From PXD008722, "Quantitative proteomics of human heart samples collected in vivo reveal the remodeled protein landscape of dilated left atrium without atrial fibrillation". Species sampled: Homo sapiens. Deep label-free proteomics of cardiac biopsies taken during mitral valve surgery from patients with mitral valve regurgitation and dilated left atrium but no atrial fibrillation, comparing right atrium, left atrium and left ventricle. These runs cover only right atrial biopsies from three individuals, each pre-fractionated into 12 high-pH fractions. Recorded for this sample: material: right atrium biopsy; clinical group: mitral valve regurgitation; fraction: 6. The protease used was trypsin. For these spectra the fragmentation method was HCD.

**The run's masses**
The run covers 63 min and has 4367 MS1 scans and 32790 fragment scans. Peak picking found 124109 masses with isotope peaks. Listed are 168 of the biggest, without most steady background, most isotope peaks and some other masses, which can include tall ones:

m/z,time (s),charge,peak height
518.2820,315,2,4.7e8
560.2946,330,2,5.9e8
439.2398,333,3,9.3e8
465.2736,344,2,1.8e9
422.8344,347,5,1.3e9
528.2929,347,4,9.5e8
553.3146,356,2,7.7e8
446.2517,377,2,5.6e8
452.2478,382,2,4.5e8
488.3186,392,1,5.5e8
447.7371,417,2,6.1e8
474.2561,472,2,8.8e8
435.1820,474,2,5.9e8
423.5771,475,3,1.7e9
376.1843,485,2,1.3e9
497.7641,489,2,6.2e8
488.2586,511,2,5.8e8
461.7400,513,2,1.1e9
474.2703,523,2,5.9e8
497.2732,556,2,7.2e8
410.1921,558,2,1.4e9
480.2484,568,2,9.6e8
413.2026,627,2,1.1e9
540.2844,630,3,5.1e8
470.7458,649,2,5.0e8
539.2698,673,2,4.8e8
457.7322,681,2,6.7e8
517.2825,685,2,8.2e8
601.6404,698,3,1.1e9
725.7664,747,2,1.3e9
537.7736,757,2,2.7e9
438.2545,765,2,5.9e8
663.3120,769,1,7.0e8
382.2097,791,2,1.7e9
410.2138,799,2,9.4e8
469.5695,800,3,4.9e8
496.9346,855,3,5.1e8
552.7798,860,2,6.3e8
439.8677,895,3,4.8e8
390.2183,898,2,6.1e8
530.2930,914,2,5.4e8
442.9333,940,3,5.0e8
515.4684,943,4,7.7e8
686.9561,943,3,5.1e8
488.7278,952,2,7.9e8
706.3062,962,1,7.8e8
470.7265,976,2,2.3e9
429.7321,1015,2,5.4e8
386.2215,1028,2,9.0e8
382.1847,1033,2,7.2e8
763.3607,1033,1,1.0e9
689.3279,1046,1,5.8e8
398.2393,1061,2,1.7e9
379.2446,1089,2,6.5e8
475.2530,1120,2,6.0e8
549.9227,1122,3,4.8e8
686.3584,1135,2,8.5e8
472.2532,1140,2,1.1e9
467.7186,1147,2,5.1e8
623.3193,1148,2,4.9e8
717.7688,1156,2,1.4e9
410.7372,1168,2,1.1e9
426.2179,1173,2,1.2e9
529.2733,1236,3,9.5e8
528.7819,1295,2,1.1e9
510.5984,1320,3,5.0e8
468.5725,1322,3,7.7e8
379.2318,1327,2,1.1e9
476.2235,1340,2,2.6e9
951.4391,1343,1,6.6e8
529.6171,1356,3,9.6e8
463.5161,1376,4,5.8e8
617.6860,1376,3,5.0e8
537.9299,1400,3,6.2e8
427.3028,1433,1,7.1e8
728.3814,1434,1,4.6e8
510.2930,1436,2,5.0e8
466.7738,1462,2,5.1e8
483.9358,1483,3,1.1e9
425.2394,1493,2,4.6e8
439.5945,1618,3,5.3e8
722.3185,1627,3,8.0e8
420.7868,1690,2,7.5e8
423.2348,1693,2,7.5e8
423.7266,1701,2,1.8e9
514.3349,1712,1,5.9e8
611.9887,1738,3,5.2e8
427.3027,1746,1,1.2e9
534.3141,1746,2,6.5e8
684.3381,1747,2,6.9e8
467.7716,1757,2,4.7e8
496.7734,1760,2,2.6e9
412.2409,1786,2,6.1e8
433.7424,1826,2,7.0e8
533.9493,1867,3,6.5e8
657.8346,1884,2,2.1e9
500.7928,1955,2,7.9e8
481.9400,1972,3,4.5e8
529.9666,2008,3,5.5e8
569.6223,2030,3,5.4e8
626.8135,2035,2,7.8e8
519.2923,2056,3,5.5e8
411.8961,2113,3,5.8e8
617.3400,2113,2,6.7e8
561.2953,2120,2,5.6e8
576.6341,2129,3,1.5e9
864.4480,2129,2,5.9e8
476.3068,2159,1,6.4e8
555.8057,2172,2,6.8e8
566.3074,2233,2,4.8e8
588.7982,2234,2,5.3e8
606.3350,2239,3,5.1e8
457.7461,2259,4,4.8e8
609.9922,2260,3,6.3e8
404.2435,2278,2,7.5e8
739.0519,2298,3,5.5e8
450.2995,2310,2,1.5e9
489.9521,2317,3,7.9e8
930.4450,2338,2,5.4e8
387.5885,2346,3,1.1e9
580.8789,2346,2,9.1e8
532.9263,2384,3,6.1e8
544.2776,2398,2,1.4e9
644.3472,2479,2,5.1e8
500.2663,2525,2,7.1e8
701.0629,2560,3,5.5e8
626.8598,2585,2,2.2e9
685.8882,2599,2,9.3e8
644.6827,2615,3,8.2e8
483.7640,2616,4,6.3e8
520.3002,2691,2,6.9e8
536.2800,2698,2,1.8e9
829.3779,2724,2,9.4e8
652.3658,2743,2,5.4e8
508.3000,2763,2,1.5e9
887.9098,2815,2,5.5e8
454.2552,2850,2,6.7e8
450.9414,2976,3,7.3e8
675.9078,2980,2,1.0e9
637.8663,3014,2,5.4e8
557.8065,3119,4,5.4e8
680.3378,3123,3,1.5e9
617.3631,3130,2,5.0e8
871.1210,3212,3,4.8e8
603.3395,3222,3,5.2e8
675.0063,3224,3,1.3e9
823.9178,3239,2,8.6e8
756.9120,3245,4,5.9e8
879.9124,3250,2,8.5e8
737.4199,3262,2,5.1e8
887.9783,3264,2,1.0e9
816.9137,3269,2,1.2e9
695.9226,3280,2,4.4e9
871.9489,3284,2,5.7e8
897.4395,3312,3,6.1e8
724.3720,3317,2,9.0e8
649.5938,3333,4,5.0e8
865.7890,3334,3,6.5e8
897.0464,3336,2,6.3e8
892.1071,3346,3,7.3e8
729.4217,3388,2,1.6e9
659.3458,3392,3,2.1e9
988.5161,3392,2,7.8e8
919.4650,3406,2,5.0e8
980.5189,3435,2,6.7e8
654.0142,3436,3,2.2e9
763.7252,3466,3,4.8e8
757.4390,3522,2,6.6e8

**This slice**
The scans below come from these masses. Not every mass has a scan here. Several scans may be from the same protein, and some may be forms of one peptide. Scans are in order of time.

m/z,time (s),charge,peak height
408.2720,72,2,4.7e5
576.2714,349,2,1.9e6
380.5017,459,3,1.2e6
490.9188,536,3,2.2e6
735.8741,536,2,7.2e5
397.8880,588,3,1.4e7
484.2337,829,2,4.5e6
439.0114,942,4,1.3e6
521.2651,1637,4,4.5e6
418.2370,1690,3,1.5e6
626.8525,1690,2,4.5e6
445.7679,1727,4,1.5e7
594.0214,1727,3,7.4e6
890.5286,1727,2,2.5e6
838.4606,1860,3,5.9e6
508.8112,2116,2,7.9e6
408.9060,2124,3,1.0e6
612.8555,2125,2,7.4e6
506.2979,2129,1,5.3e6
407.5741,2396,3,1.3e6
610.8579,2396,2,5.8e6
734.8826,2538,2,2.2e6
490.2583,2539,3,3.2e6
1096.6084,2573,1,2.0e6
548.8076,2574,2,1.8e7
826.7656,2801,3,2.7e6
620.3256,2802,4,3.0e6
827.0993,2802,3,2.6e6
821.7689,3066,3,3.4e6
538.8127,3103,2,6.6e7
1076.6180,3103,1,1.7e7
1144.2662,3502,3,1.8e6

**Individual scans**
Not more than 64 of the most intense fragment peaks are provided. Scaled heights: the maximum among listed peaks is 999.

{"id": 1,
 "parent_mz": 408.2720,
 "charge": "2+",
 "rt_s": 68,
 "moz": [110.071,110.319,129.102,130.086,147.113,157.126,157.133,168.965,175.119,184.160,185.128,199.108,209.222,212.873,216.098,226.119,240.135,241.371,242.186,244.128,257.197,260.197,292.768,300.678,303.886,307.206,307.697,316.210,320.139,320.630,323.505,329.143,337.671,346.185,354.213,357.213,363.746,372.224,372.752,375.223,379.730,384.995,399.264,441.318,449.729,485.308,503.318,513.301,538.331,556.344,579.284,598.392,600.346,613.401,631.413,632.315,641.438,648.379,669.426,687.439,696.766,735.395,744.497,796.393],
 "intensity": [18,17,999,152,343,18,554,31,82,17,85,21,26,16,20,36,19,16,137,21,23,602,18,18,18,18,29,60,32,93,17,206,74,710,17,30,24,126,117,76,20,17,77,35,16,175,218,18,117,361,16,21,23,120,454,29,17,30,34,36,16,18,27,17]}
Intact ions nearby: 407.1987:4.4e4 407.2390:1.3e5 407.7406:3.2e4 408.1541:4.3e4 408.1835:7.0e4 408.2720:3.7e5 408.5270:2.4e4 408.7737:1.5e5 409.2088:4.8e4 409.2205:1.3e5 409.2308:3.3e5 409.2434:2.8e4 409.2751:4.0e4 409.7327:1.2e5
Plausible peptides:
1. ALKKDLK [0.99]
From: Microtubule-associated protein 1B (MAP1B, P46821)
Matched peaks: {"y1-H2O": 129.102, "y1-NH3": 130.086, "y1": 147.113, "a2": 157.133, "b2": 185.128, "y2-H2O": 242.186, "int. KD": 244.128, "int. KK": 257.197, "y2": 260.197, "y5-H2O^2+": 307.206, "y5-NH3^2+": 307.697, "y5^2+": 316.210, "y3-H2O": 357.213, "y6-H2O^2+": 363.746, "int. KKD": 372.224, "y6^2+": 372.752, "y3": 375.223, "prec-H2O^2+": 399.264, "b4": 441.318, "y4-H2O": 485.308, "y4": 503.318, "b5-H2O": 538.331, "b5": 556.344, "y5-H2O": 613.401, "y5": 631.413, "a6": 641.438, "b6": 669.426, "y6": 744.497}

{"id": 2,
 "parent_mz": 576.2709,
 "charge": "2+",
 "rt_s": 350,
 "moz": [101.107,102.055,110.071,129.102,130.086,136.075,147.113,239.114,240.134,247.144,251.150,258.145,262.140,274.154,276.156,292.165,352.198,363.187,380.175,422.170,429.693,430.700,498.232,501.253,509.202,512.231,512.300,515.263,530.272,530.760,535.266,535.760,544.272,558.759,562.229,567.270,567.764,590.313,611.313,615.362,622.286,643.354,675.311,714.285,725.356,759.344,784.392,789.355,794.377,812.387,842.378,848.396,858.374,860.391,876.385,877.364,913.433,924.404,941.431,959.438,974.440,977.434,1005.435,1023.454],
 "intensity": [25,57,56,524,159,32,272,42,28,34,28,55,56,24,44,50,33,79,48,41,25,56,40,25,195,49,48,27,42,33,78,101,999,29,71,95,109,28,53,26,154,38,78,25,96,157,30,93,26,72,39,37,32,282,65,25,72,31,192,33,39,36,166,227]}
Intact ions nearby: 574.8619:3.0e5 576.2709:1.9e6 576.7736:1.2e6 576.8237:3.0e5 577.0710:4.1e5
Plausible peptides:
1. RM[+15.9949]EELNSEK [0.99]
From: Glycogen debranching enzyme (AGL, P35573)
Matched peaks: {"K immonium": 101.107, "E immonium": 102.055, "y1-H2O": 129.102, "y1-NH3": 130.086, "y1": 147.113, "y2-H2O": 258.145, "y2": 276.156, "y3": 363.187, "b7-H2O^2+": 429.693, "b4-CH4SO": 498.232, "prec-CH4SO^2+": 544.272, "b4": 562.229, "prec-H2O^2+": 567.270, "y5": 590.313, "b5-CH4SO": 611.313, "b5": 675.311, "b6-CH4SO": 725.356, "b6": 789.355, "b7-CH4SO": 812.387, "y7": 848.396, "b7-H2O": 858.374, "b7": 876.385, "b8-CH4SO": 941.431, "a8": 977.434, "b8": 1005.435}

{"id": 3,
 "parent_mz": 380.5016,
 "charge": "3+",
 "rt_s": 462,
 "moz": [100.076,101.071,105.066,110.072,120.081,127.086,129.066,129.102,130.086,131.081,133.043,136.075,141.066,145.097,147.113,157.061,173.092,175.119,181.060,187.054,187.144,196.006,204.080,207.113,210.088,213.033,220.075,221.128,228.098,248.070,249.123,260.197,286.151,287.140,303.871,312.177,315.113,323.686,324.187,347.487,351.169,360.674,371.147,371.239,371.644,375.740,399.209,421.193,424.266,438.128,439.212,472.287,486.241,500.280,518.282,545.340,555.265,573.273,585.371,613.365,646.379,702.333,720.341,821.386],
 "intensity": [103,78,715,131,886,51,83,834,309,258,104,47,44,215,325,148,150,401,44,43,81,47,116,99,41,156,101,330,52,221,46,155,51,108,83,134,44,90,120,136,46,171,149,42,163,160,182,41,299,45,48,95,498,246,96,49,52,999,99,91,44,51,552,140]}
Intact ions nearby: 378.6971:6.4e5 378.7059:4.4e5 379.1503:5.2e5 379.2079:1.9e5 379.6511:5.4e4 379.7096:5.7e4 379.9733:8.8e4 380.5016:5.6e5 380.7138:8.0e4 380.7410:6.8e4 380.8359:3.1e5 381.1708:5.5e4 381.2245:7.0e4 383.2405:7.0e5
Plausible peptides:
1. SC[+57.0215]ATFSSSHR [0.99]
From: Protein transport protein Sec31A (SEC31A, O94979)
Matched peaks: {"H immonium": 110.072, "F immonium": 120.081, "C(cam) immonium": 133.043, "int. AT-CO": 145.097, "int. AT": 173.092, "y1": 175.119, "a2": 220.075, "int. TF-CO": 221.128, "b2": 248.070, "int. TF": 249.123, "y5^2+": 287.140, "y2": 312.177, "y6^2+": 360.674, "y3": 399.209, "y4": 486.241, "y5-H2O": 555.265, "y5": 573.273, "y6-H2O": 702.333, "y6": 720.341, "y7": 821.386}

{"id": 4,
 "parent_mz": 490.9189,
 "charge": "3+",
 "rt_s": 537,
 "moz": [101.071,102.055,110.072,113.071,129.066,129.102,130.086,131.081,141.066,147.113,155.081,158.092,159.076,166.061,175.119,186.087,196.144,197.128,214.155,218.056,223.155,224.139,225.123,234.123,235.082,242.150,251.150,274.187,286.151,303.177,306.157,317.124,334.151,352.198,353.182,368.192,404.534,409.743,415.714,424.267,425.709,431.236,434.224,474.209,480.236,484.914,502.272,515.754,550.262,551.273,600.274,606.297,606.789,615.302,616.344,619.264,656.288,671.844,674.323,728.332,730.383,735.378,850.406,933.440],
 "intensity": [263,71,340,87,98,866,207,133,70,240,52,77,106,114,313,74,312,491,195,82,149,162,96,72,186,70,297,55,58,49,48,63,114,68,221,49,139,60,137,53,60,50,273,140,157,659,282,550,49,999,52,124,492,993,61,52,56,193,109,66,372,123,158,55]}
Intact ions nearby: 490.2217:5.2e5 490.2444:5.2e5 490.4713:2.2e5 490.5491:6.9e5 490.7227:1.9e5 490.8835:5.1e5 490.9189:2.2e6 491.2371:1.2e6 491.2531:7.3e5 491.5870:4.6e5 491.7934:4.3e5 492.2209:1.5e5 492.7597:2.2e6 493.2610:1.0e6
Plausible peptides:
1. QLQAAERGDAQQR [0.99]
From: Laminin subunit alpha-4 (LAMA4, Q16363)
Matched peaks: {"a1": 101.071, "E immonium": 102.055, "y1-NH3": 158.092, "y1": 175.119, "a2": 214.155, "b2-H2O": 224.139, "b2-NH3": 225.123, "b2": 242.150, "y2-NH3": 286.151, "y2": 303.177, "b3-H2O": 352.198, "b3-NH3": 353.182, "y7^2+": 415.714, "y3": 431.236, "y8^2+": 480.236, "prec-H2O^3+": 484.914, "y4": 502.272, "y9^2+": 515.754, "y10^2+": 551.273, "y5-NH3": 600.274, "y11-H2O^2+": 606.297, "y11-NH3^2+": 606.789, "y11^2+": 615.302, "y12^2+": 671.844, "y6": 674.323}

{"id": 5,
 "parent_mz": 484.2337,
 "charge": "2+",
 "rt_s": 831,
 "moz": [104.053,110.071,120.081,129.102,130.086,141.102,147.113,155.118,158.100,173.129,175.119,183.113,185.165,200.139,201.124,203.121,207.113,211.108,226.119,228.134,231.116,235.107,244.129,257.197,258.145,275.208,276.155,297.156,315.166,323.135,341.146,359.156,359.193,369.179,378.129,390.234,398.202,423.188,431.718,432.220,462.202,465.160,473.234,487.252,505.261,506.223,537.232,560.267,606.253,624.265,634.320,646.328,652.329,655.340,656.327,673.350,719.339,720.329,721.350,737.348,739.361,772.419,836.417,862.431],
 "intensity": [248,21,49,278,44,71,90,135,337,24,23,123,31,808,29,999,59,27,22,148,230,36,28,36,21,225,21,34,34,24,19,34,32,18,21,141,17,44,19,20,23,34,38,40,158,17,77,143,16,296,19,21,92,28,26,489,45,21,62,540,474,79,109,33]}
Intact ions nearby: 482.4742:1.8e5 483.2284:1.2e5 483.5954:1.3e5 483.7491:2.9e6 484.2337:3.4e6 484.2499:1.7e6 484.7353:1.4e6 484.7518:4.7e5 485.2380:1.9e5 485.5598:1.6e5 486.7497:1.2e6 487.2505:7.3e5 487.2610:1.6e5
Plausible peptides:
1. MVLSNM[+15.9949]EK [0.99]
From: Inositol monophosphatase 1 (IMPA1, P29218)
Matched peaks: {"M immonium": 104.053, "y1-H2O": 129.102, "y1-NH3": 130.086, "y1": 147.113, "a2": 203.121, "b2": 231.116, "y2-H2O": 258.145, "y2": 276.155, "int. LSN-H2O": 297.156, "int. LSN": 315.166, "y3-CH4SO": 359.193, "y6^2+": 369.179, "y3": 423.188, "int. LSNM[+15.9949]": 462.202, "y4-CH4SO": 473.234, "y4": 537.232, "y5-CH4SO": 560.267, "y5-H2O": 606.253, "y5": 624.265, "y6-CH4SO": 673.350, "y6-H2O": 719.339, "y6-NH3": 720.329, "y6": 737.348, "y7-CH4SO": 772.419, "y7": 836.417}

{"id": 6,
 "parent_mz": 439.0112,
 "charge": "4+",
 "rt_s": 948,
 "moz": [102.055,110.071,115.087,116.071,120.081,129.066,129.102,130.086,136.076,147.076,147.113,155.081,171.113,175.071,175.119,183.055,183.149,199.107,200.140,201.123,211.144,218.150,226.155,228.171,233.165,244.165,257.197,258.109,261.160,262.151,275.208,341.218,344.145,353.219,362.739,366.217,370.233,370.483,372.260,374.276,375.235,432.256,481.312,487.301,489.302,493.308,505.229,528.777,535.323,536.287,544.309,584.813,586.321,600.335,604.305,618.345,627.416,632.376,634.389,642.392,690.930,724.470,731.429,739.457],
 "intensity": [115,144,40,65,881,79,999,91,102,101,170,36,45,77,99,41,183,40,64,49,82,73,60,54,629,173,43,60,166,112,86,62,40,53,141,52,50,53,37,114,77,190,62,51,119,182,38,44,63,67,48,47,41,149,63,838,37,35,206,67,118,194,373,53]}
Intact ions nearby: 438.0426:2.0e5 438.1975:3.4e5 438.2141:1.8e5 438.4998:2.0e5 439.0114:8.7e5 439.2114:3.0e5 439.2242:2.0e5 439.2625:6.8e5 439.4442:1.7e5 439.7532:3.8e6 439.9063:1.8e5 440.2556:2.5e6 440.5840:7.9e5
Plausible peptides:
1. SSTPLSEAKKPAALKPK [0.99]
From: Microtubule-associated protein 1B (MAP1B, P46821)
Matched peaks: {"E immonium": 102.055, "y1-H2O": 129.102, "y1-NH3": 130.086, "a2": 147.076, "y1": 147.113, "b2": 175.071, "y2-H2O": 226.155, "y2": 244.165, "b3-H2O": 258.109, "y7^2+": 362.739, "y14^4+": 370.233, "y14^4+ M+1": 370.483, "y3": 372.260, "y14^3+": 493.308, "y6": 627.416, "y12^2+": 634.389, "y13^2+": 690.930, "y7": 724.470, "y14^2+": 739.457}

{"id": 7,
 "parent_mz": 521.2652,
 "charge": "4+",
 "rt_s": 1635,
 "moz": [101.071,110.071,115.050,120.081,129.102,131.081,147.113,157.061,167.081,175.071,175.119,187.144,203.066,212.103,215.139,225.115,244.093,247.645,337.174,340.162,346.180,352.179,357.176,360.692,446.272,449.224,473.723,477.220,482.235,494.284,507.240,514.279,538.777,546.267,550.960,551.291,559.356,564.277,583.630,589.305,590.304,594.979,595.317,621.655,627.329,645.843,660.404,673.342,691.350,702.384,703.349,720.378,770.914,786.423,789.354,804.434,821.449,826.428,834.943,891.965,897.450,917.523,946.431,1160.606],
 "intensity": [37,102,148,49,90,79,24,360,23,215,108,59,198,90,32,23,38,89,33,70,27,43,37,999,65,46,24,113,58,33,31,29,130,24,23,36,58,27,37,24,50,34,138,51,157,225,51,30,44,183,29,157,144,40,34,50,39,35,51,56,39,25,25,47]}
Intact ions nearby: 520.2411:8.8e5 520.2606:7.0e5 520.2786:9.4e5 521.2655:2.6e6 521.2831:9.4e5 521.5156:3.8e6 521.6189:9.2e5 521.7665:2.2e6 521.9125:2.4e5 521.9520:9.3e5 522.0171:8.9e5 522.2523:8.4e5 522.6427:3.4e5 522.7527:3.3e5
Plausible peptides:
1. SDPNQHLTIIQDPEYRR [0.99]
From: Glycogen debranching enzyme (AGL, P35573)
Matched peaks: {"Q immonium": 101.071, "H immonium": 110.071, "a2": 175.071, "y1": 175.119, "int. LT-CO": 187.144, "b2": 203.066, "int. PN": 212.103, "int. LT": 215.139, "int. QD": 244.093, "y3^2+": 247.645, "int. PNQ": 340.162, "y5-NH3^2+": 352.179, "int. IQD": 357.176, "y5^2+": 360.692, "y7-NH3^2+": 473.723, "int. PNQH": 477.220, "y7^2+": 482.235, "y3": 494.284, "y12^3+": 514.279, "y8^2+": 538.777, "int. PEYR": 546.267, "b10-H2O^2+": 551.291, "int. PNQHL": 590.304, "y14^3+": 594.979, "y9^2+": 595.317, "y15^3+": 627.329, "y10^2+": 645.843, "int. PNQHLT": 691.350, "y11^2+": 702.384, "y5-NH3": 703.349, "y5": 720.378, "y12^2+": 770.914, "y13-NH3^2+": 826.428, "y13^2+": 834.943, "y14^2+": 891.965, "y7-NH3": 946.431}
Likely interfering peptide: IKGC[+57.0215]TDNLTLTVAR, 3+, precursor 521.28. Ions: y4 446.272, y5 559.356, y6 660.404, b7 789.354

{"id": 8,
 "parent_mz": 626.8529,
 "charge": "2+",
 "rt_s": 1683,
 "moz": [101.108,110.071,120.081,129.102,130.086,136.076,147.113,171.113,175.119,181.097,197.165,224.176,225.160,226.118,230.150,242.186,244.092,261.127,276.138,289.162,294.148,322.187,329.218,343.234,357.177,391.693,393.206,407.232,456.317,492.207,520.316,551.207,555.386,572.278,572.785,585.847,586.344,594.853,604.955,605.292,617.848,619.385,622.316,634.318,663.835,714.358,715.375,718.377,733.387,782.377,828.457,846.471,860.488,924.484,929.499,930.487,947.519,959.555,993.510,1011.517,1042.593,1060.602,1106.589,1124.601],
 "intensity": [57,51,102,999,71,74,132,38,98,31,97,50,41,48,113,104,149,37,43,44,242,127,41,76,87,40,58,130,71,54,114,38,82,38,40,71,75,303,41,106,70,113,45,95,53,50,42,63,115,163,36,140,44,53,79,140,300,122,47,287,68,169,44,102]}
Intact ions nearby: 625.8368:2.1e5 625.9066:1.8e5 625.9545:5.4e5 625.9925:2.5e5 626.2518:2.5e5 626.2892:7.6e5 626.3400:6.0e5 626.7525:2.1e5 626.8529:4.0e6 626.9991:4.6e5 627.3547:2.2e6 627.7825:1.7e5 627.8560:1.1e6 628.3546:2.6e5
Plausible peptides:
1. KLSSW[+31.9898]VLLM[+15.9949]K [0.90]
From: Alpha-1-antitrypsin (SERPINA1, P01009)
Matched peaks: {"a1": 101.108, "y1-H2O": 129.102, "y1-NH3": 130.086, "y1": 147.113, "b2-H2O": 224.176, "b2-NH3": 225.160, "y2-CH4SO": 230.150, "b2": 242.186, "y2-H2O": 276.138, "y2": 294.148, "b3": 329.218, "y3-CH4SO": 343.234, "y3": 407.232, "y4-CH4SO": 456.317, "int. SSW[+31.9898]V": 492.207, "y4": 520.316, "y5-CH4SO": 555.386, "prec-CH4SO^2+": 594.853, "prec-H2O^2+": 617.848, "y5": 619.385, "b5": 634.318, "b6-H2O": 715.375, "b6": 733.387, "b7-H2O": 828.457, "b7": 846.471, "y7-CH4SO": 860.488, "y7": 924.484, "y8-CH4SO": 947.519, "b8": 959.555, "y8-H2O": 993.510, "y8": 1011.517, "b9-CH4SO": 1042.593, "y9-CH4SO": 1060.602, "b9": 1106.589, "y9": 1124.601}

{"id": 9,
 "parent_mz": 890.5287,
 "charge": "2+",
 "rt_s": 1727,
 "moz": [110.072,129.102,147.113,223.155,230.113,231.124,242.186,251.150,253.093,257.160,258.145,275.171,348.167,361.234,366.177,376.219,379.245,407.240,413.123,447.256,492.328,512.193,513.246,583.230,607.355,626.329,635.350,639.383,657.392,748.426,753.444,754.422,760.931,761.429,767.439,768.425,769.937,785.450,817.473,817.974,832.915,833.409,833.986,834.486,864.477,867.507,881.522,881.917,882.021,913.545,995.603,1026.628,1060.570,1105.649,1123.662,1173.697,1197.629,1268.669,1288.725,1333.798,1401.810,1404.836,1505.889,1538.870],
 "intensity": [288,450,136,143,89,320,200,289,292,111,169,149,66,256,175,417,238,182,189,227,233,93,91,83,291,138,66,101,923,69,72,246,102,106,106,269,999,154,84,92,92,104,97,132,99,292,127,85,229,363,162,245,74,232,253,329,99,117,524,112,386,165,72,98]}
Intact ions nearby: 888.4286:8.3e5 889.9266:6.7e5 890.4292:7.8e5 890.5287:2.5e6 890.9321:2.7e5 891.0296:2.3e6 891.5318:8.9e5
Plausible peptides:
1. LKHLDFLKQPLATQK [0.99]
From: Microtubule-associated protein 1B (MAP1B, P46821)
Matched peaks: {"H immonium": 110.072, "y1-H2O": 129.102, "y1": 147.113, "int. HL-CO": 223.155, "int. TQ": 230.113, "b2": 242.186, "int. HL": 251.150, "y2-H2O": 257.160, "y2-NH3": 258.145, "y2": 275.171, "b3-H2O": 361.234, "int. HLD": 366.177, "y3": 376.219, "b3": 379.245, "y4": 447.256, "b4": 492.328, "int. HLDF": 513.246, "b5": 607.355, "y6-H2O": 639.383, "y6": 657.392, "b13^2+": 753.444, "b6": 754.422, "y13-H2O^2+": 760.931, "y13-NH3^2+": 761.429, "y7-H2O": 767.439, "y7-NH3": 768.425, "y13^2+": 769.937, "y7": 785.450, "b14^2+": 817.473, "b14^2+ M+1": 817.974, "y14^2+": 833.986, "y14^2+ M+1": 834.486, "b7": 867.507, "prec-H2O^2+": 881.522, "prec-NH3^2+": 882.021, "y8": 913.545, "b8": 995.603, "y9": 1026.628, "b9-H2O": 1105.649, "b9": 1123.662, "y10": 1173.697, "y11": 1288.725, "b11": 1333.798, "y12": 1401.810, "b12": 1404.836, "b13": 1505.889, "y13": 1538.870}

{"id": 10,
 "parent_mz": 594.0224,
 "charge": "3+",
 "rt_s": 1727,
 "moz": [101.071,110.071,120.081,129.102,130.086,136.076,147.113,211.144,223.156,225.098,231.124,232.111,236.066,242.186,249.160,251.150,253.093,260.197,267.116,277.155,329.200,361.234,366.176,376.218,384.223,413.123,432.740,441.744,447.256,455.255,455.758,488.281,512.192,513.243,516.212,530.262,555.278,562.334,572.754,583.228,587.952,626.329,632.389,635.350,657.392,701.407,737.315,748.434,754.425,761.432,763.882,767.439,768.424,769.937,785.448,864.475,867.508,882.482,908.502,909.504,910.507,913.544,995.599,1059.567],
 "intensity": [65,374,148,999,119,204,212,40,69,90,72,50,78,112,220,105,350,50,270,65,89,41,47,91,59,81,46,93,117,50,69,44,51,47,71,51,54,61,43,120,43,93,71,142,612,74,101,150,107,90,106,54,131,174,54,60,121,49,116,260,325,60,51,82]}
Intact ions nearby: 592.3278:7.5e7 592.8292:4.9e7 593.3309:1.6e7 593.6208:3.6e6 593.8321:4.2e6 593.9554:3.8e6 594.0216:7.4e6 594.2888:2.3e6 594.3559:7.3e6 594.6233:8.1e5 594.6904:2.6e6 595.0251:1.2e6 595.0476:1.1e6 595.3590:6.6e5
The same neutral mass as scan 9, in a different charge state and at about the same time. Recurring here: scan 9's b8, y1, y3, y4, y6, y7, y8 and y13^2+.
Plausible peptides:
1. LKHLDFLKQPLATQK [0.99]
From: Microtubule-associated protein 1B (MAP1B, P46821)
Matched peaks: {"Q immonium": 101.071, "H immonium": 110.071, "F immonium": 120.081, "y1-H2O": 129.102, "y1-NH3": 130.086, "y1": 147.113, "b2": 242.186, "y6^2+": 329.200, "b3-H2O": 361.234, "int. HLD": 366.176, "y3": 376.218, "y7-H2O^2+": 384.223, "y4": 447.256, "int. HLDF": 513.243, "b9^2+": 562.334, "y6": 657.392, "y12^2+": 701.407, "b6": 754.425, "y7-H2O": 767.439, "y7-NH3": 768.424, "y13^2+": 769.937, "y7": 785.448, "b7": 867.508, "y8": 913.544, "b8": 995.599}

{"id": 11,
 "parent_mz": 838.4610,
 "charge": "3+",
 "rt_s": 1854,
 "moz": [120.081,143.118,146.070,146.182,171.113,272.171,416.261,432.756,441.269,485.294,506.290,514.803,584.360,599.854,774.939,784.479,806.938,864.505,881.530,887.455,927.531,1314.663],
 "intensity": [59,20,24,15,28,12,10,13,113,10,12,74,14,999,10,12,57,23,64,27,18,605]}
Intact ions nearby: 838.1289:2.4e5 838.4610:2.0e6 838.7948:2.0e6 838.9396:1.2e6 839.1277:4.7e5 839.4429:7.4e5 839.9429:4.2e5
Plausible peptides: unknown

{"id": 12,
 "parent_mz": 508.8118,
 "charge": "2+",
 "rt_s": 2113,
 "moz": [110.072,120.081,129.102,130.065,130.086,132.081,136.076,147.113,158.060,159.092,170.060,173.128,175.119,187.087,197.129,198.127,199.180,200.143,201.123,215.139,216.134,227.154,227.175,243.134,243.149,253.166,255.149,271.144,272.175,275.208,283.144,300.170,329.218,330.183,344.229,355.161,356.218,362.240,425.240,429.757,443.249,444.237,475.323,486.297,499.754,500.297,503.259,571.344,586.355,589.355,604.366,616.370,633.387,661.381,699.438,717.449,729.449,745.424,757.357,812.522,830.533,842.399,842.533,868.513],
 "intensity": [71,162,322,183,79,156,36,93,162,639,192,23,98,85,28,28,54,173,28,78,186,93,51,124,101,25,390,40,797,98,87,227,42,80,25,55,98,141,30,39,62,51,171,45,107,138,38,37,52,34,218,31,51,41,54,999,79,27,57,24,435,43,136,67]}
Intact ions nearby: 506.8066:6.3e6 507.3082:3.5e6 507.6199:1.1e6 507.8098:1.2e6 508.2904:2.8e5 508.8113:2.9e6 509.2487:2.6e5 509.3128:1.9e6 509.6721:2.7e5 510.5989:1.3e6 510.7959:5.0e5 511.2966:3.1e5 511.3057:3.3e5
Plausible peptides:
1. WLLELSKK [0.99]
From: Glycogen debranching enzyme (AGL, P35573)
Matched peaks: {"y1-H2O": 129.102, "y1-NH3": 130.086, "y1": 147.113, "W immonium": 159.092, "int. LS-CO": 173.128, "int. LL-CO": 199.180, "int. LS": 201.123, "int. LE-CO": 215.139, "int. SK": 216.134, "int. LL": 227.175, "int. LE": 243.134, "a2": 272.175, "y2": 275.208, "b2": 300.170, "int. LSK": 329.218, "y3-H2O": 344.229, "int. LLE": 356.218, "y3": 362.240, "int. LELS": 443.249, "y4": 475.323, "prec-NH3^2+": 500.297, "y5-H2O": 586.355, "y5": 604.366, "y6-H2O": 699.438, "y6": 717.449, "y7-H2O": 812.522, "y7": 830.533}

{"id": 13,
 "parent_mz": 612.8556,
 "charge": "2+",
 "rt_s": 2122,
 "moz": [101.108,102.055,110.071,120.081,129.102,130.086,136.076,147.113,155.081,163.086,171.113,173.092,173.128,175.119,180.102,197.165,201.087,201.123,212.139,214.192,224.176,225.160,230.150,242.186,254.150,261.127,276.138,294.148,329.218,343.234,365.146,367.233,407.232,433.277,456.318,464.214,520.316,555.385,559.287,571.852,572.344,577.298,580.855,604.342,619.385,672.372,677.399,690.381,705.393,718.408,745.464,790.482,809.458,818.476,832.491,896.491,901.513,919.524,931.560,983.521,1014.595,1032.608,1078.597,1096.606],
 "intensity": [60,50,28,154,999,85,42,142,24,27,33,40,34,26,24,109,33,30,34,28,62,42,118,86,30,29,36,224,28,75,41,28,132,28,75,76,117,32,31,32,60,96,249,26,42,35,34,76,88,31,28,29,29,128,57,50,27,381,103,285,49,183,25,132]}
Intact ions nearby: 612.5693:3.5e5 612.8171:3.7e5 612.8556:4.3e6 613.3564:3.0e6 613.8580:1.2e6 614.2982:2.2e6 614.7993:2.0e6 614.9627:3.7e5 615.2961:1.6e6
Relative to scan 8, the neutral mass is about 27.99 Da lighter. Recurring here: scan 8's b2, b3, y1, y2, y3, y4 and y5. Shifted by that mass: that scan's b6 to 705.393, b7 to 818.476, b8 to 931.560, b9 to 1078.597, y7 to 896.491.
Plausible peptides:
1. KLSSW[+3.9949]VLLM[+15.9949]K [0.90]
From: Alpha-1-antitrypsin (SERPINA1, P01009)
Matched peaks: {"a1": 101.108, "y1-H2O": 129.102, "y1-NH3": 130.086, "y1": 147.113, "a2": 214.192, "b2-H2O": 224.176, "b2-NH3": 225.160, "y2-CH4SO": 230.150, "b2": 242.186, "y2-H2O": 276.138, "y2": 294.148, "b3": 329.218, "y3-CH4SO": 343.234, "int. SSW[+3.9949]": 365.146, "y3": 407.232, "y4-CH4SO": 456.318, "int. SSW[+3.9949]V": 464.214, "y4": 520.316, "y5-CH4SO": 555.385, "prec-CH4SO^2+": 580.855, "prec-NH3^2+": 604.342, "y5": 619.385, "a6": 677.399, "b6": 705.393, "y6-CH4SO": 745.464, "a7": 790.482, "y6": 809.458, "b7": 818.476, "y7-CH4SO": 832.491, "y7": 896.491, "y8-CH4SO": 919.524, "b8": 931.560, "y8": 983.521, "b9-CH4SO": 1014.595, "y9-CH4SO": 1032.608, "b9": 1078.597, "y9": 1096.606}

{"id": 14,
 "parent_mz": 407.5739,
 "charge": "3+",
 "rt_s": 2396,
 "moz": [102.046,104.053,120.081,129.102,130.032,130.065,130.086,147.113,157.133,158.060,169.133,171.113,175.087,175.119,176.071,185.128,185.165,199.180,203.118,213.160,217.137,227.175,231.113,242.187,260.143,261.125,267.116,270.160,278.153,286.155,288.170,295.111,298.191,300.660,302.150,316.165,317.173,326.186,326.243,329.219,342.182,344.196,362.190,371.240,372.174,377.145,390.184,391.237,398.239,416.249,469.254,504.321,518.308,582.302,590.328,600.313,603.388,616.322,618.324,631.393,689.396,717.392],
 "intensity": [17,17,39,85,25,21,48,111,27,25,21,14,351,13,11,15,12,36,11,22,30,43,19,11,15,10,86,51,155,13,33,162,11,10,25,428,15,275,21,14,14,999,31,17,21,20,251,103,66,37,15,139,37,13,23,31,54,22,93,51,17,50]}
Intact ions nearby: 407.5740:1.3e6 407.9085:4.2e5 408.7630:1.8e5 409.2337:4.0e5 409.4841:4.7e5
Against scan 13, this peptide measures about 4.00 Da lighter. Shared peaks include that scan's b2, b3 and y1.
Plausible peptides:
1. KLSSW[+15.9949]VLLMK [0.90]
From: Alpha-1-antitrypsin (SERPINA1, P01009)
Matched peaks: {"M immonium": 104.053, "y1-H2O": 129.102, "y1-NH3": 130.086, "y1": 147.113, "b2": 242.187, "y2-H2O": 260.143, "y2-NH3": 261.125, "y2": 278.153, "b5-H2O^2+": 300.660, "int. VLL": 326.243, "b3": 329.219, "int. SSW[+15.9949]": 377.145, "y3": 391.237, "b4-H2O": 398.239, "b4": 416.249, "y4": 504.321, "a5": 590.328, "b5-H2O": 600.313, "y5": 603.388, "b5": 618.324, "a6": 689.396, "b6": 717.392}

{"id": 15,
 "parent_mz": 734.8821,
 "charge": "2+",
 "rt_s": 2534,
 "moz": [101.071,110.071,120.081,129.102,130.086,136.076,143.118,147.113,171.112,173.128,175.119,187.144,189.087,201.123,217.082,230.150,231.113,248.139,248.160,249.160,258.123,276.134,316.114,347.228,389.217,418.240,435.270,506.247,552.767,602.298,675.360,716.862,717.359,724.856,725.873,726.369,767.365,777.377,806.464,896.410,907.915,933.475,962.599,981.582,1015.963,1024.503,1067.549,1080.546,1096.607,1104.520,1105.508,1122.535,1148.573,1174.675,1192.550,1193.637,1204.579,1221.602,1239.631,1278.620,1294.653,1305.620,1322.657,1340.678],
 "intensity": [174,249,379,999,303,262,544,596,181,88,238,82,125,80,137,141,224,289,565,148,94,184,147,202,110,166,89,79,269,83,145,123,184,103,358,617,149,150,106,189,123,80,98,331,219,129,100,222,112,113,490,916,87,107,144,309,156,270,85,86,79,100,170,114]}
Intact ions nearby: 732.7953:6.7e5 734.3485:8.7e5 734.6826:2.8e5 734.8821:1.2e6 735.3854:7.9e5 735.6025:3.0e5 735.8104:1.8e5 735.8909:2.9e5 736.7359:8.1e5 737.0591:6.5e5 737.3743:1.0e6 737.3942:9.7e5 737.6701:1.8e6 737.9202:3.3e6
Plausible peptides:
1. QFLFRPW[+31.9898]DVTK [0.85]
From: Ubiquitin-like modifier-activating enzyme 1 (UBA1, P22314)
Matched peaks: {"a1": 101.071, "F immonium": 120.081, "y1-H2O": 129.102, "y1-NH3": 130.086, "y1": 147.113, "int. VT-CO": 173.128, "int. VT": 201.123, "y2-H2O": 230.150, "a2": 248.139, "y2": 248.160, "b2-H2O": 258.123, "b2": 276.134, "y3": 347.228, "b3": 389.217, "b8-H2O^2+": 552.767, "b9-H2O^2+": 602.298, "b5-NH3": 675.360, "prec-H2O^2+": 725.873, "prec-NH3^2+": 726.369, "y6": 777.377, "y7": 933.475, "y8": 1080.546, "b8-H2O": 1104.520, "b8-NH3": 1105.508, "b8": 1122.535, "y9": 1193.637, "b9-NH3": 1204.579, "b9": 1221.602, "a10": 1294.653, "b10-NH3": 1305.620, "b10": 1322.657}

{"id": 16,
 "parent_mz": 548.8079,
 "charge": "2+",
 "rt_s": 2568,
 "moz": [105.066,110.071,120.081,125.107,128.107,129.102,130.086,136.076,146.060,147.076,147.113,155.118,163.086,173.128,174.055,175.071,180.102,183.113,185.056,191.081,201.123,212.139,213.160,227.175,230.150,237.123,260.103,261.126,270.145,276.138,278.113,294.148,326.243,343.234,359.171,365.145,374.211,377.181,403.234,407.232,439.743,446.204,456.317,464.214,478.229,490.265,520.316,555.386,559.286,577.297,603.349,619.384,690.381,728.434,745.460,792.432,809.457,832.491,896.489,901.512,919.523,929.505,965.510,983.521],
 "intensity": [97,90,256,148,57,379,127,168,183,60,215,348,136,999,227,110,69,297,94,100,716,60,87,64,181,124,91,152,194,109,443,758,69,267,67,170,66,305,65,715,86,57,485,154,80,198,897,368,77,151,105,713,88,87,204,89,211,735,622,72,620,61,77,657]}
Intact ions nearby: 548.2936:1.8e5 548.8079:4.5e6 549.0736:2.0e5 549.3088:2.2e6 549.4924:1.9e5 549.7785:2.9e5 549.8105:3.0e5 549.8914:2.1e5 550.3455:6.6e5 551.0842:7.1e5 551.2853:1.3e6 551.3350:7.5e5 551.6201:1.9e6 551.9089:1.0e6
Compared with scan 13, this peptide measures about 128.10 Da lighter. The peaks in common include that scan's y1, y2, y3, y4, y5, y6, y7 and y8. Shifted by that mass: scan 13's b3 to 201.123 (b2 here), b6 to 577.297 (b5 here), b7 to 690.381 (b6 here).
Plausible peptides:
1. LSSW[+3.9949]VLLM[+15.9949]K [0.90]
From: Alpha-1-antitrypsin (SERPINA1, P01009)
Matched peaks: {"y1-H2O": 129.102, "y1-NH3": 130.086, "int. SS-CO": 147.076, "y1": 147.113, "a2": 173.128, "int. SS": 175.071, "b2-H2O": 183.113, "b2": 201.123, "int. VL": 213.160, "int. LL": 227.175, "y2-CH4SO": 230.150, "int. SW[+3.9949]-H2O": 260.103, "int. LM[+15.9949]": 261.126, "b3-H2O": 270.145, "y2-H2O": 276.138, "int. SW[+3.9949]": 278.113, "y2": 294.148, "int. VLL": 326.243, "y3-CH4SO": 343.234, "int. SW[+3.9949]V-H2O": 359.171, "int. SSW[+3.9949]": 365.145, "int. LLM[+15.9949]": 374.211, "int. SW[+3.9949]V": 377.181, "int. W[+3.9949]VL": 403.234, "y3": 407.232, "y7-H2O^2+": 439.743, "y4-CH4SO": 456.317, "int. SSW[+3.9949]V": 464.214, "b4": 478.229, "int. SW[+3.9949]VL": 490.265, "y4": 520.316, "y5-CH4SO": 555.386, "b5-H2O": 559.286, "b5": 577.297, "y5": 619.384, "b6": 690.381, "y6-CH4SO": 745.460, "y6-NH3": 792.432, "y6": 809.457, "y7-CH4SO": 832.491, "y7": 896.489, "y8-CH4SO": 919.523, "y8-H2O": 965.510, "y8": 983.521}

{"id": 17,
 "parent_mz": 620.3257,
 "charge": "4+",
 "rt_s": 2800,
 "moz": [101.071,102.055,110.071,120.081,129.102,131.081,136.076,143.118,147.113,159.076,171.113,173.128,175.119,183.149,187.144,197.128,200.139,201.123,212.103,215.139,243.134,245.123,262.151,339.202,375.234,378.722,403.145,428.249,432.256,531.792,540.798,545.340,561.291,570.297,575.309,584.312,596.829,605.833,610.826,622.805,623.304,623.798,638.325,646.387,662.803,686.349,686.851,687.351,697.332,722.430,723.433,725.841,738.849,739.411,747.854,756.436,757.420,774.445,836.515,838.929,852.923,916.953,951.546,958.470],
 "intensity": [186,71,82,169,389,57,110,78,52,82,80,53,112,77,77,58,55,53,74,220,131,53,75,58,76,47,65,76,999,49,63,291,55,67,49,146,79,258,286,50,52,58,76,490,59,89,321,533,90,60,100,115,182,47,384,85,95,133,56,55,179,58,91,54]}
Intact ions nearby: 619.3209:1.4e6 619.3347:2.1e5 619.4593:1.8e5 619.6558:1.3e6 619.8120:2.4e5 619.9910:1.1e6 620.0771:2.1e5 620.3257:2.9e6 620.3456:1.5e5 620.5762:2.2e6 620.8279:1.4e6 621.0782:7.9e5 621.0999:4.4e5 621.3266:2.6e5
Plausible peptides:
1. VAKESGYNM[+15.9949]IHFTPLQTLGLSR [0.99]
From: Glycogen debranching enzyme (AGL, P35573)
Matched peaks: {"Q immonium": 101.071, "E immonium": 102.055, "H immonium": 110.071, "F immonium": 120.081, "Y immonium": 136.076, "a2": 143.118, "b2": 171.113, "int. LS-CO": 173.128, "y1": 175.119, "int. TL-CO": 187.144, "int. TL-H2O": 197.128, "int. AK": 200.139, "int. LS": 201.123, "int. TL": 215.139, "y2-NH3": 245.123, "y2": 262.151, "int. PLQ": 339.202, "y3": 375.234, "y7-H2O^2+": 378.722, "b4": 428.249, "y4": 432.256, "y5": 545.340, "b11^2+": 623.798, "y6": 646.387, "b12^2+": 697.332, "b13-H2O^2+": 738.849, "b13^2+": 747.854, "y7-H2O": 756.436, "y7-NH3": 757.420, "y7": 774.445, "b15^2+": 852.923, "b16^2+": 916.953, "b17-H2O^2+": 958.470}

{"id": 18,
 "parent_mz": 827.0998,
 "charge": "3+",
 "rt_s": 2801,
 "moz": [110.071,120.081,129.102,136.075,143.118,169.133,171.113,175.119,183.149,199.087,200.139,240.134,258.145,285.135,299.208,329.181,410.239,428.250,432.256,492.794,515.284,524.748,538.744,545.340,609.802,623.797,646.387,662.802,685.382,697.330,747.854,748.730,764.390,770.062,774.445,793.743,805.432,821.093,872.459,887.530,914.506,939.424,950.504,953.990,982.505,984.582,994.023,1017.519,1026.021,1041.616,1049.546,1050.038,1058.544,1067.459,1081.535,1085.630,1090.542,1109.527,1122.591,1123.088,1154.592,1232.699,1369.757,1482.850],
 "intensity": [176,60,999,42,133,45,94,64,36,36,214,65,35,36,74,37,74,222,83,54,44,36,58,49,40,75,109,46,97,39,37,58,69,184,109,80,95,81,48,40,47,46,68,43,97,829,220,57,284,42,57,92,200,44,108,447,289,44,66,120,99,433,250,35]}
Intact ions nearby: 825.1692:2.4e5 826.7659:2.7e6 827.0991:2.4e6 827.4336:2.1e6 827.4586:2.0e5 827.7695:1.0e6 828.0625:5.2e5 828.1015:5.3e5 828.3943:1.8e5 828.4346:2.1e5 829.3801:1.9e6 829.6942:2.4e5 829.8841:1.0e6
Plausible peptides:
1. VAKESGYNM[+15.9949]IHFTPLQTLGLSR isolated at M+1 [0.99]
From: Glycogen debranching enzyme (AGL, P35573)
Matched peaks: {"H immonium": 110.071, "F immonium": 120.081, "Y immonium": 136.075, "a2": 143.118, "b2": 171.113, "y1": 175.119, "int. AK": 200.139, "b5^2+": 258.145, "int. HF": 285.135, "b3": 299.208, "int. AKE": 329.181, "b4-H2O": 410.239, "b4": 428.250, "y4": 432.256, "y9^2+": 492.794, "b5": 515.284, "y5": 545.340, "b11^2+": 623.797, "y6": 646.387, "y12^2+": 685.382, "b12^2+": 697.330, "b13^2+": 747.854, "y20^3+": 770.062, "y7": 774.445, "y21^3+": 793.743, "prec-CH4SO^3+": 805.432, "prec-NH3^3+": 821.093, "y15^2+": 872.459, "y8": 887.530, "y17-CH4SO^2+": 950.504, "y16^2+": 953.990, "y17^2+": 982.505, "y9": 984.582, "y18-CH4SO^2+": 994.023, "y18^2+": 1026.021, "y19-CH4SO^2+": 1058.544, "y19-H2O^2+": 1081.535, "y10": 1085.630, "y19^2+": 1090.542, "b10": 1109.527, "y20-CH4SO^2+": 1122.591, "y20-CH4SO^2+ M+1": 1123.088, "y20^2+": 1154.592, "y11": 1232.699, "y12": 1369.757, "y13": 1482.850}

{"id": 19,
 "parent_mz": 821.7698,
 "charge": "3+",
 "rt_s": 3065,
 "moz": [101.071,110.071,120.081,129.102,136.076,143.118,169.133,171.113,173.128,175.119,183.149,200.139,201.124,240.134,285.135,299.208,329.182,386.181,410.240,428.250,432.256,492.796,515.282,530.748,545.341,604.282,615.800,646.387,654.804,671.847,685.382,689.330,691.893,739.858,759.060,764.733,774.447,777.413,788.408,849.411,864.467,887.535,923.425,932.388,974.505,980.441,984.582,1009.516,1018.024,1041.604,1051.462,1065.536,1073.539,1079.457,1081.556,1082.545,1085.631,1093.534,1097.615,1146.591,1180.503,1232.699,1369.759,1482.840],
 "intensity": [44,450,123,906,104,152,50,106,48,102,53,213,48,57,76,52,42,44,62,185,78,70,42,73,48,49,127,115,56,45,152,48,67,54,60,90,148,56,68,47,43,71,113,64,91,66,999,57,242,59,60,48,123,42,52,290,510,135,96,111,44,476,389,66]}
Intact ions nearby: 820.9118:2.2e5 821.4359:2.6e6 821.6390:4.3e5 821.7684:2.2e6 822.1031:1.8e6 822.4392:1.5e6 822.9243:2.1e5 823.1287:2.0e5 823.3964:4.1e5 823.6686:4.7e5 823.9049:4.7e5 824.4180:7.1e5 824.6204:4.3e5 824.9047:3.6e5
Plausible peptides:
1. VAKESGYNMIHFTPLQTLGLSR isolated at M+1 [0.99]
From: Glycogen debranching enzyme (AGL, P35573)
Matched peaks: {"Q immonium": 101.071, "H immonium": 110.071, "F immonium": 120.081, "Y immonium": 136.076, "a2": 143.118, "b2": 171.113, "int. LS-CO": 173.128, "y1": 175.119, "int. AK": 200.139, "int. LS": 201.124, "int. HF": 285.135, "b3": 299.208, "int. AKE": 329.182, "int. HFT": 386.181, "b4-H2O": 410.240, "b4": 428.250, "y4": 432.256, "y9^2+": 492.796, "b5": 515.282, "y5": 545.341, "b11^2+": 615.800, "y6": 646.387, "y12^2+": 685.382, "b12^2+": 689.330, "b13^2+": 739.858, "y20^3+": 764.733, "y7": 774.447, "y21^3+": 788.408, "b8": 849.411, "y15^2+": 864.467, "y8": 887.535, "y17^2+": 974.505, "b9": 980.441, "y9": 984.582, "y18-NH3^2+": 1009.516, "y18^2+": 1018.024, "a10": 1065.536, "y19-H2O^2+": 1073.539, "y19^2+": 1082.545, "y10": 1085.631, "b10": 1093.534, "y20^2+": 1146.591, "y11": 1232.699, "y12": 1369.759, "y13": 1482.840}

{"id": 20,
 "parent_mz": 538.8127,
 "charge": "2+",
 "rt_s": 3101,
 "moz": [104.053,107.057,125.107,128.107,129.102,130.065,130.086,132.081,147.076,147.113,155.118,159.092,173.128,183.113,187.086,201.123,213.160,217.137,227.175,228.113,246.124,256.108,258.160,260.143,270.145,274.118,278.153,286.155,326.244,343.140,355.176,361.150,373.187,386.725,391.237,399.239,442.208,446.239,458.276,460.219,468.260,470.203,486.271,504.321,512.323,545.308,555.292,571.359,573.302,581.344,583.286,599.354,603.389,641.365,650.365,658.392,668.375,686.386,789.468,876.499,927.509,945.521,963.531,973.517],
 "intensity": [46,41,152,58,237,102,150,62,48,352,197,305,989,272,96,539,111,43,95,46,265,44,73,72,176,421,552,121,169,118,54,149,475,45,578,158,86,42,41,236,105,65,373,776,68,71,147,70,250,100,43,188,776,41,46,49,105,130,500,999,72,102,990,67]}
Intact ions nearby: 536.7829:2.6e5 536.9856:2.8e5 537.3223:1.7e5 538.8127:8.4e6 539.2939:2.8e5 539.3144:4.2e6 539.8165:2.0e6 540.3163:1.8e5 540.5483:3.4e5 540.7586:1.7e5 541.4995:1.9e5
Against scan 16, the neutral mass is about 19.99 Da lighter. Recurring here: scan 16's b2 and y1. Moved by the same mass: scan 16's y6 to 789.468, y7 to 876.499, y8 to 963.531.
Plausible peptides:
1. LSSWVLLMK [0.99]
From: Alpha-1-antitrypsin (SERPINA1, P01009)
Matched peaks: {"M immonium": 104.053, "y1-H2O": 129.102, "y1-NH3": 130.086, "y1": 147.113, "W immonium": 159.092, "a2": 173.128, "b2-H2O": 183.113, "b2": 201.123, "int. VL": 213.160, "int. LL": 227.175, "int. SW-CO": 246.124, "int. SW-H2O": 256.108, "int. WV-CO": 258.160, "y2-H2O": 260.143, "b3-H2O": 270.145, "int. SW": 274.118, "y2": 278.153, "int. WV": 286.155, "int. VLL": 326.244, "int. SSW-H2O": 343.140, "int. SWV-H2O": 355.176, "int. SSW": 361.150, "int. SWV": 373.187, "y6-NH3^2+": 386.725, "y3": 391.237, "int. WVL": 399.239, "int. SSWV": 460.219, "int. SWVL": 486.271, "y4": 504.321, "int. WVLL": 512.323, "a5": 545.308, "b5-H2O": 555.292, "b5": 573.302, "y5": 603.389, "a6": 658.392, "b6-H2O": 668.375, "b6": 686.386, "y6": 789.468, "y7": 876.499, "y8-H2O": 945.521, "y8": 963.531}

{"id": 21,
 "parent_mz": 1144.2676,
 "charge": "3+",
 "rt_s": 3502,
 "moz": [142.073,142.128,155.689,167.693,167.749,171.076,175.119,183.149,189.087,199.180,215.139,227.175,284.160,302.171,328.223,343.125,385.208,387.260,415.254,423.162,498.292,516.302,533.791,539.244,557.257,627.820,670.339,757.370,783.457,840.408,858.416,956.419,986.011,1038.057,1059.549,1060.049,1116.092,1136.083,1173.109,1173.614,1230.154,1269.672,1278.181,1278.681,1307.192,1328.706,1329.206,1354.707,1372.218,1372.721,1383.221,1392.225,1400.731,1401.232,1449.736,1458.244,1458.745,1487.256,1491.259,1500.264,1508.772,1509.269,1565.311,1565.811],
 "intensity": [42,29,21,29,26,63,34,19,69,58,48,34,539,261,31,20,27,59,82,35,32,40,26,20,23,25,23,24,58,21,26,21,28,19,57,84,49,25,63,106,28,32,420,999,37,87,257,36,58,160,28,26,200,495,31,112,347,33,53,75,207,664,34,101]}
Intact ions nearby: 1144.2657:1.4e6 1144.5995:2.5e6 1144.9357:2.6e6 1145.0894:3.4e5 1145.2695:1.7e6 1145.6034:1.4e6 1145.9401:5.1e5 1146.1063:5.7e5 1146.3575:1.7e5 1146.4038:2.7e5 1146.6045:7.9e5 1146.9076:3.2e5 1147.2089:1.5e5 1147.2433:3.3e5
Plausible peptides:
1. STLITDGSTPINLFNTAFGLLGMGPEGQPLGRR [0.99]
From: Major vault protein (MVP, Q14764)
Matched peaks: {"b2-H2O": 171.076, "y1": 175.119, "b2": 189.087, "int. LI-CO": 199.180, "int. TL": 215.139, "int. LI": 227.175, "b3-H2O": 284.160, "b3": 302.171, "int. TLI": 328.223, "a4": 387.260, "b4": 415.254, "b5-H2O": 498.292, "b5": 516.302, "y10^2+": 533.791, "y12^2+": 627.820, "b7-H2O": 670.339, "b8-H2O": 757.370, "y7": 783.457, "b9-H2O": 858.416, "y19^2+": 986.011, "y20^2+": 1059.549, "y20^2+ M+1": 1060.049, "y21^2+": 1116.092, "y22^2+": 1173.109, "y22^2+ M+1": 1173.614, "y24-NH3^2+": 1269.672, "y24^2+": 1278.181, "y24^2+ M+1": 1278.681, "y25^2+": 1328.706, "y25^2+ M+1": 1329.206, "y26^2+": 1372.218, "y26^2+ M+1": 1372.721, "y27-NH3^2+": 1392.225, "y27^2+": 1400.731, "y27^2+ M+1": 1401.232, "y28-NH3^2+": 1449.736, "y28^2+": 1458.244, "y28^2+ M+1": 1458.745, "y29-NH3^2+": 1500.264, "y29^2+": 1508.772, "y29^2+ M+1": 1509.269, "y30^2+": 1565.311, "y30^2+ M+1": 1565.811}

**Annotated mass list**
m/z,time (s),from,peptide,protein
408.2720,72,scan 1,ALKKDLK,MAP1B
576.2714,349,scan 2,RM[+15.9949]EELNSEK,AGL
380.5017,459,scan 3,SC[+57.0215]ATFSSSHR,SEC31A
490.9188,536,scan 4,QLQAAERGDAQQR,LAMA4
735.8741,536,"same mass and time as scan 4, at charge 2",QLQAAERGDAQQR,LAMA4
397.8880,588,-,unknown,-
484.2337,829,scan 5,MVLSNM[+15.9949]EK,IMPA1
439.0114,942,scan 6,SSTPLSEAKKPAALKPK,MAP1B
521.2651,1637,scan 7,SDPNQHLTIIQDPEYRR,AGL
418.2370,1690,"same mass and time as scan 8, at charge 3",KLSSW[+31.9898]VLLM[+15.9949]K,SERPINA1
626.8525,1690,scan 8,KLSSW[+31.9898]VLLM[+15.9949]K,SERPINA1
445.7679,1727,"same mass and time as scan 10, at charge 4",LKHLDFLKQPLATQK,MAP1B
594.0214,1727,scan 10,LKHLDFLKQPLATQK,MAP1B
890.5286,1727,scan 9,LKHLDFLKQPLATQK,MAP1B
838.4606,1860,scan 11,unknown,-
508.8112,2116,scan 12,WLLELSKK,AGL
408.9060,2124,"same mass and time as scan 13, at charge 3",KLSSW[+3.9949]VLLM[+15.9949]K,SERPINA1
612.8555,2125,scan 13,KLSSW[+3.9949]VLLM[+15.9949]K,SERPINA1
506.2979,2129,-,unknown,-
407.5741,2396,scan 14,KLSSW[+15.9949]VLLMK,SERPINA1
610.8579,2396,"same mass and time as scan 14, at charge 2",KLSSW[+15.9949]VLLMK,SERPINA1
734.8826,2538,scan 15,QFLFRPW[+31.9898]DVTK,UBA1
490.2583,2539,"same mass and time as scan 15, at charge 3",QFLFRPW[+31.9898]DVTK,UBA1
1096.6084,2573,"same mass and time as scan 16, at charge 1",LSSW[+3.9949]VLLM[+15.9949]K,SERPINA1
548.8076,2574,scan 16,LSSW[+3.9949]VLLM[+15.9949]K,SERPINA1
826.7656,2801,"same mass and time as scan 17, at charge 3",VAKESGYNM[+15.9949]IHFTPLQTLGLSR,AGL
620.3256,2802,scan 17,VAKESGYNM[+15.9949]IHFTPLQTLGLSR,AGL
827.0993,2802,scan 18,VAKESGYNM[+15.9949]IHFTPLQTLGLSR isolated at M+1,AGL
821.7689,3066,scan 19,VAKESGYNMIHFTPLQTLGLSR isolated at M+1,AGL
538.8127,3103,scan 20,LSSWVLLMK,SERPINA1
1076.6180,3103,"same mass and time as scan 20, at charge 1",LSSWVLLMK,SERPINA1
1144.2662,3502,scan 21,STLITDGSTPINLFNTAFGLLGMGPEGQPLGRR,MVP

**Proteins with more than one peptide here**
- Scans 1, 6, 9 and 10: 3 peptides of Microtubule-associated protein 1B (MAP1B, P46821). These scans cover residues 505-519, 742-758 and 2234-2240 of its 2468 residues.
- Scans 2, 7, 12, 17, 18 and 19: 4 peptides of Glycogen debranching enzyme (AGL, P35573). These scans cover residues 149-170, 327-343, 377-385 and 1296-1303 of its 1532 residues.
- Scans 8, 13, 14, 16 and 20: 2 peptides of Alpha-1-antitrypsin (SERPINA1, P01009). These scans cover residues 258-267 of its 418 residues.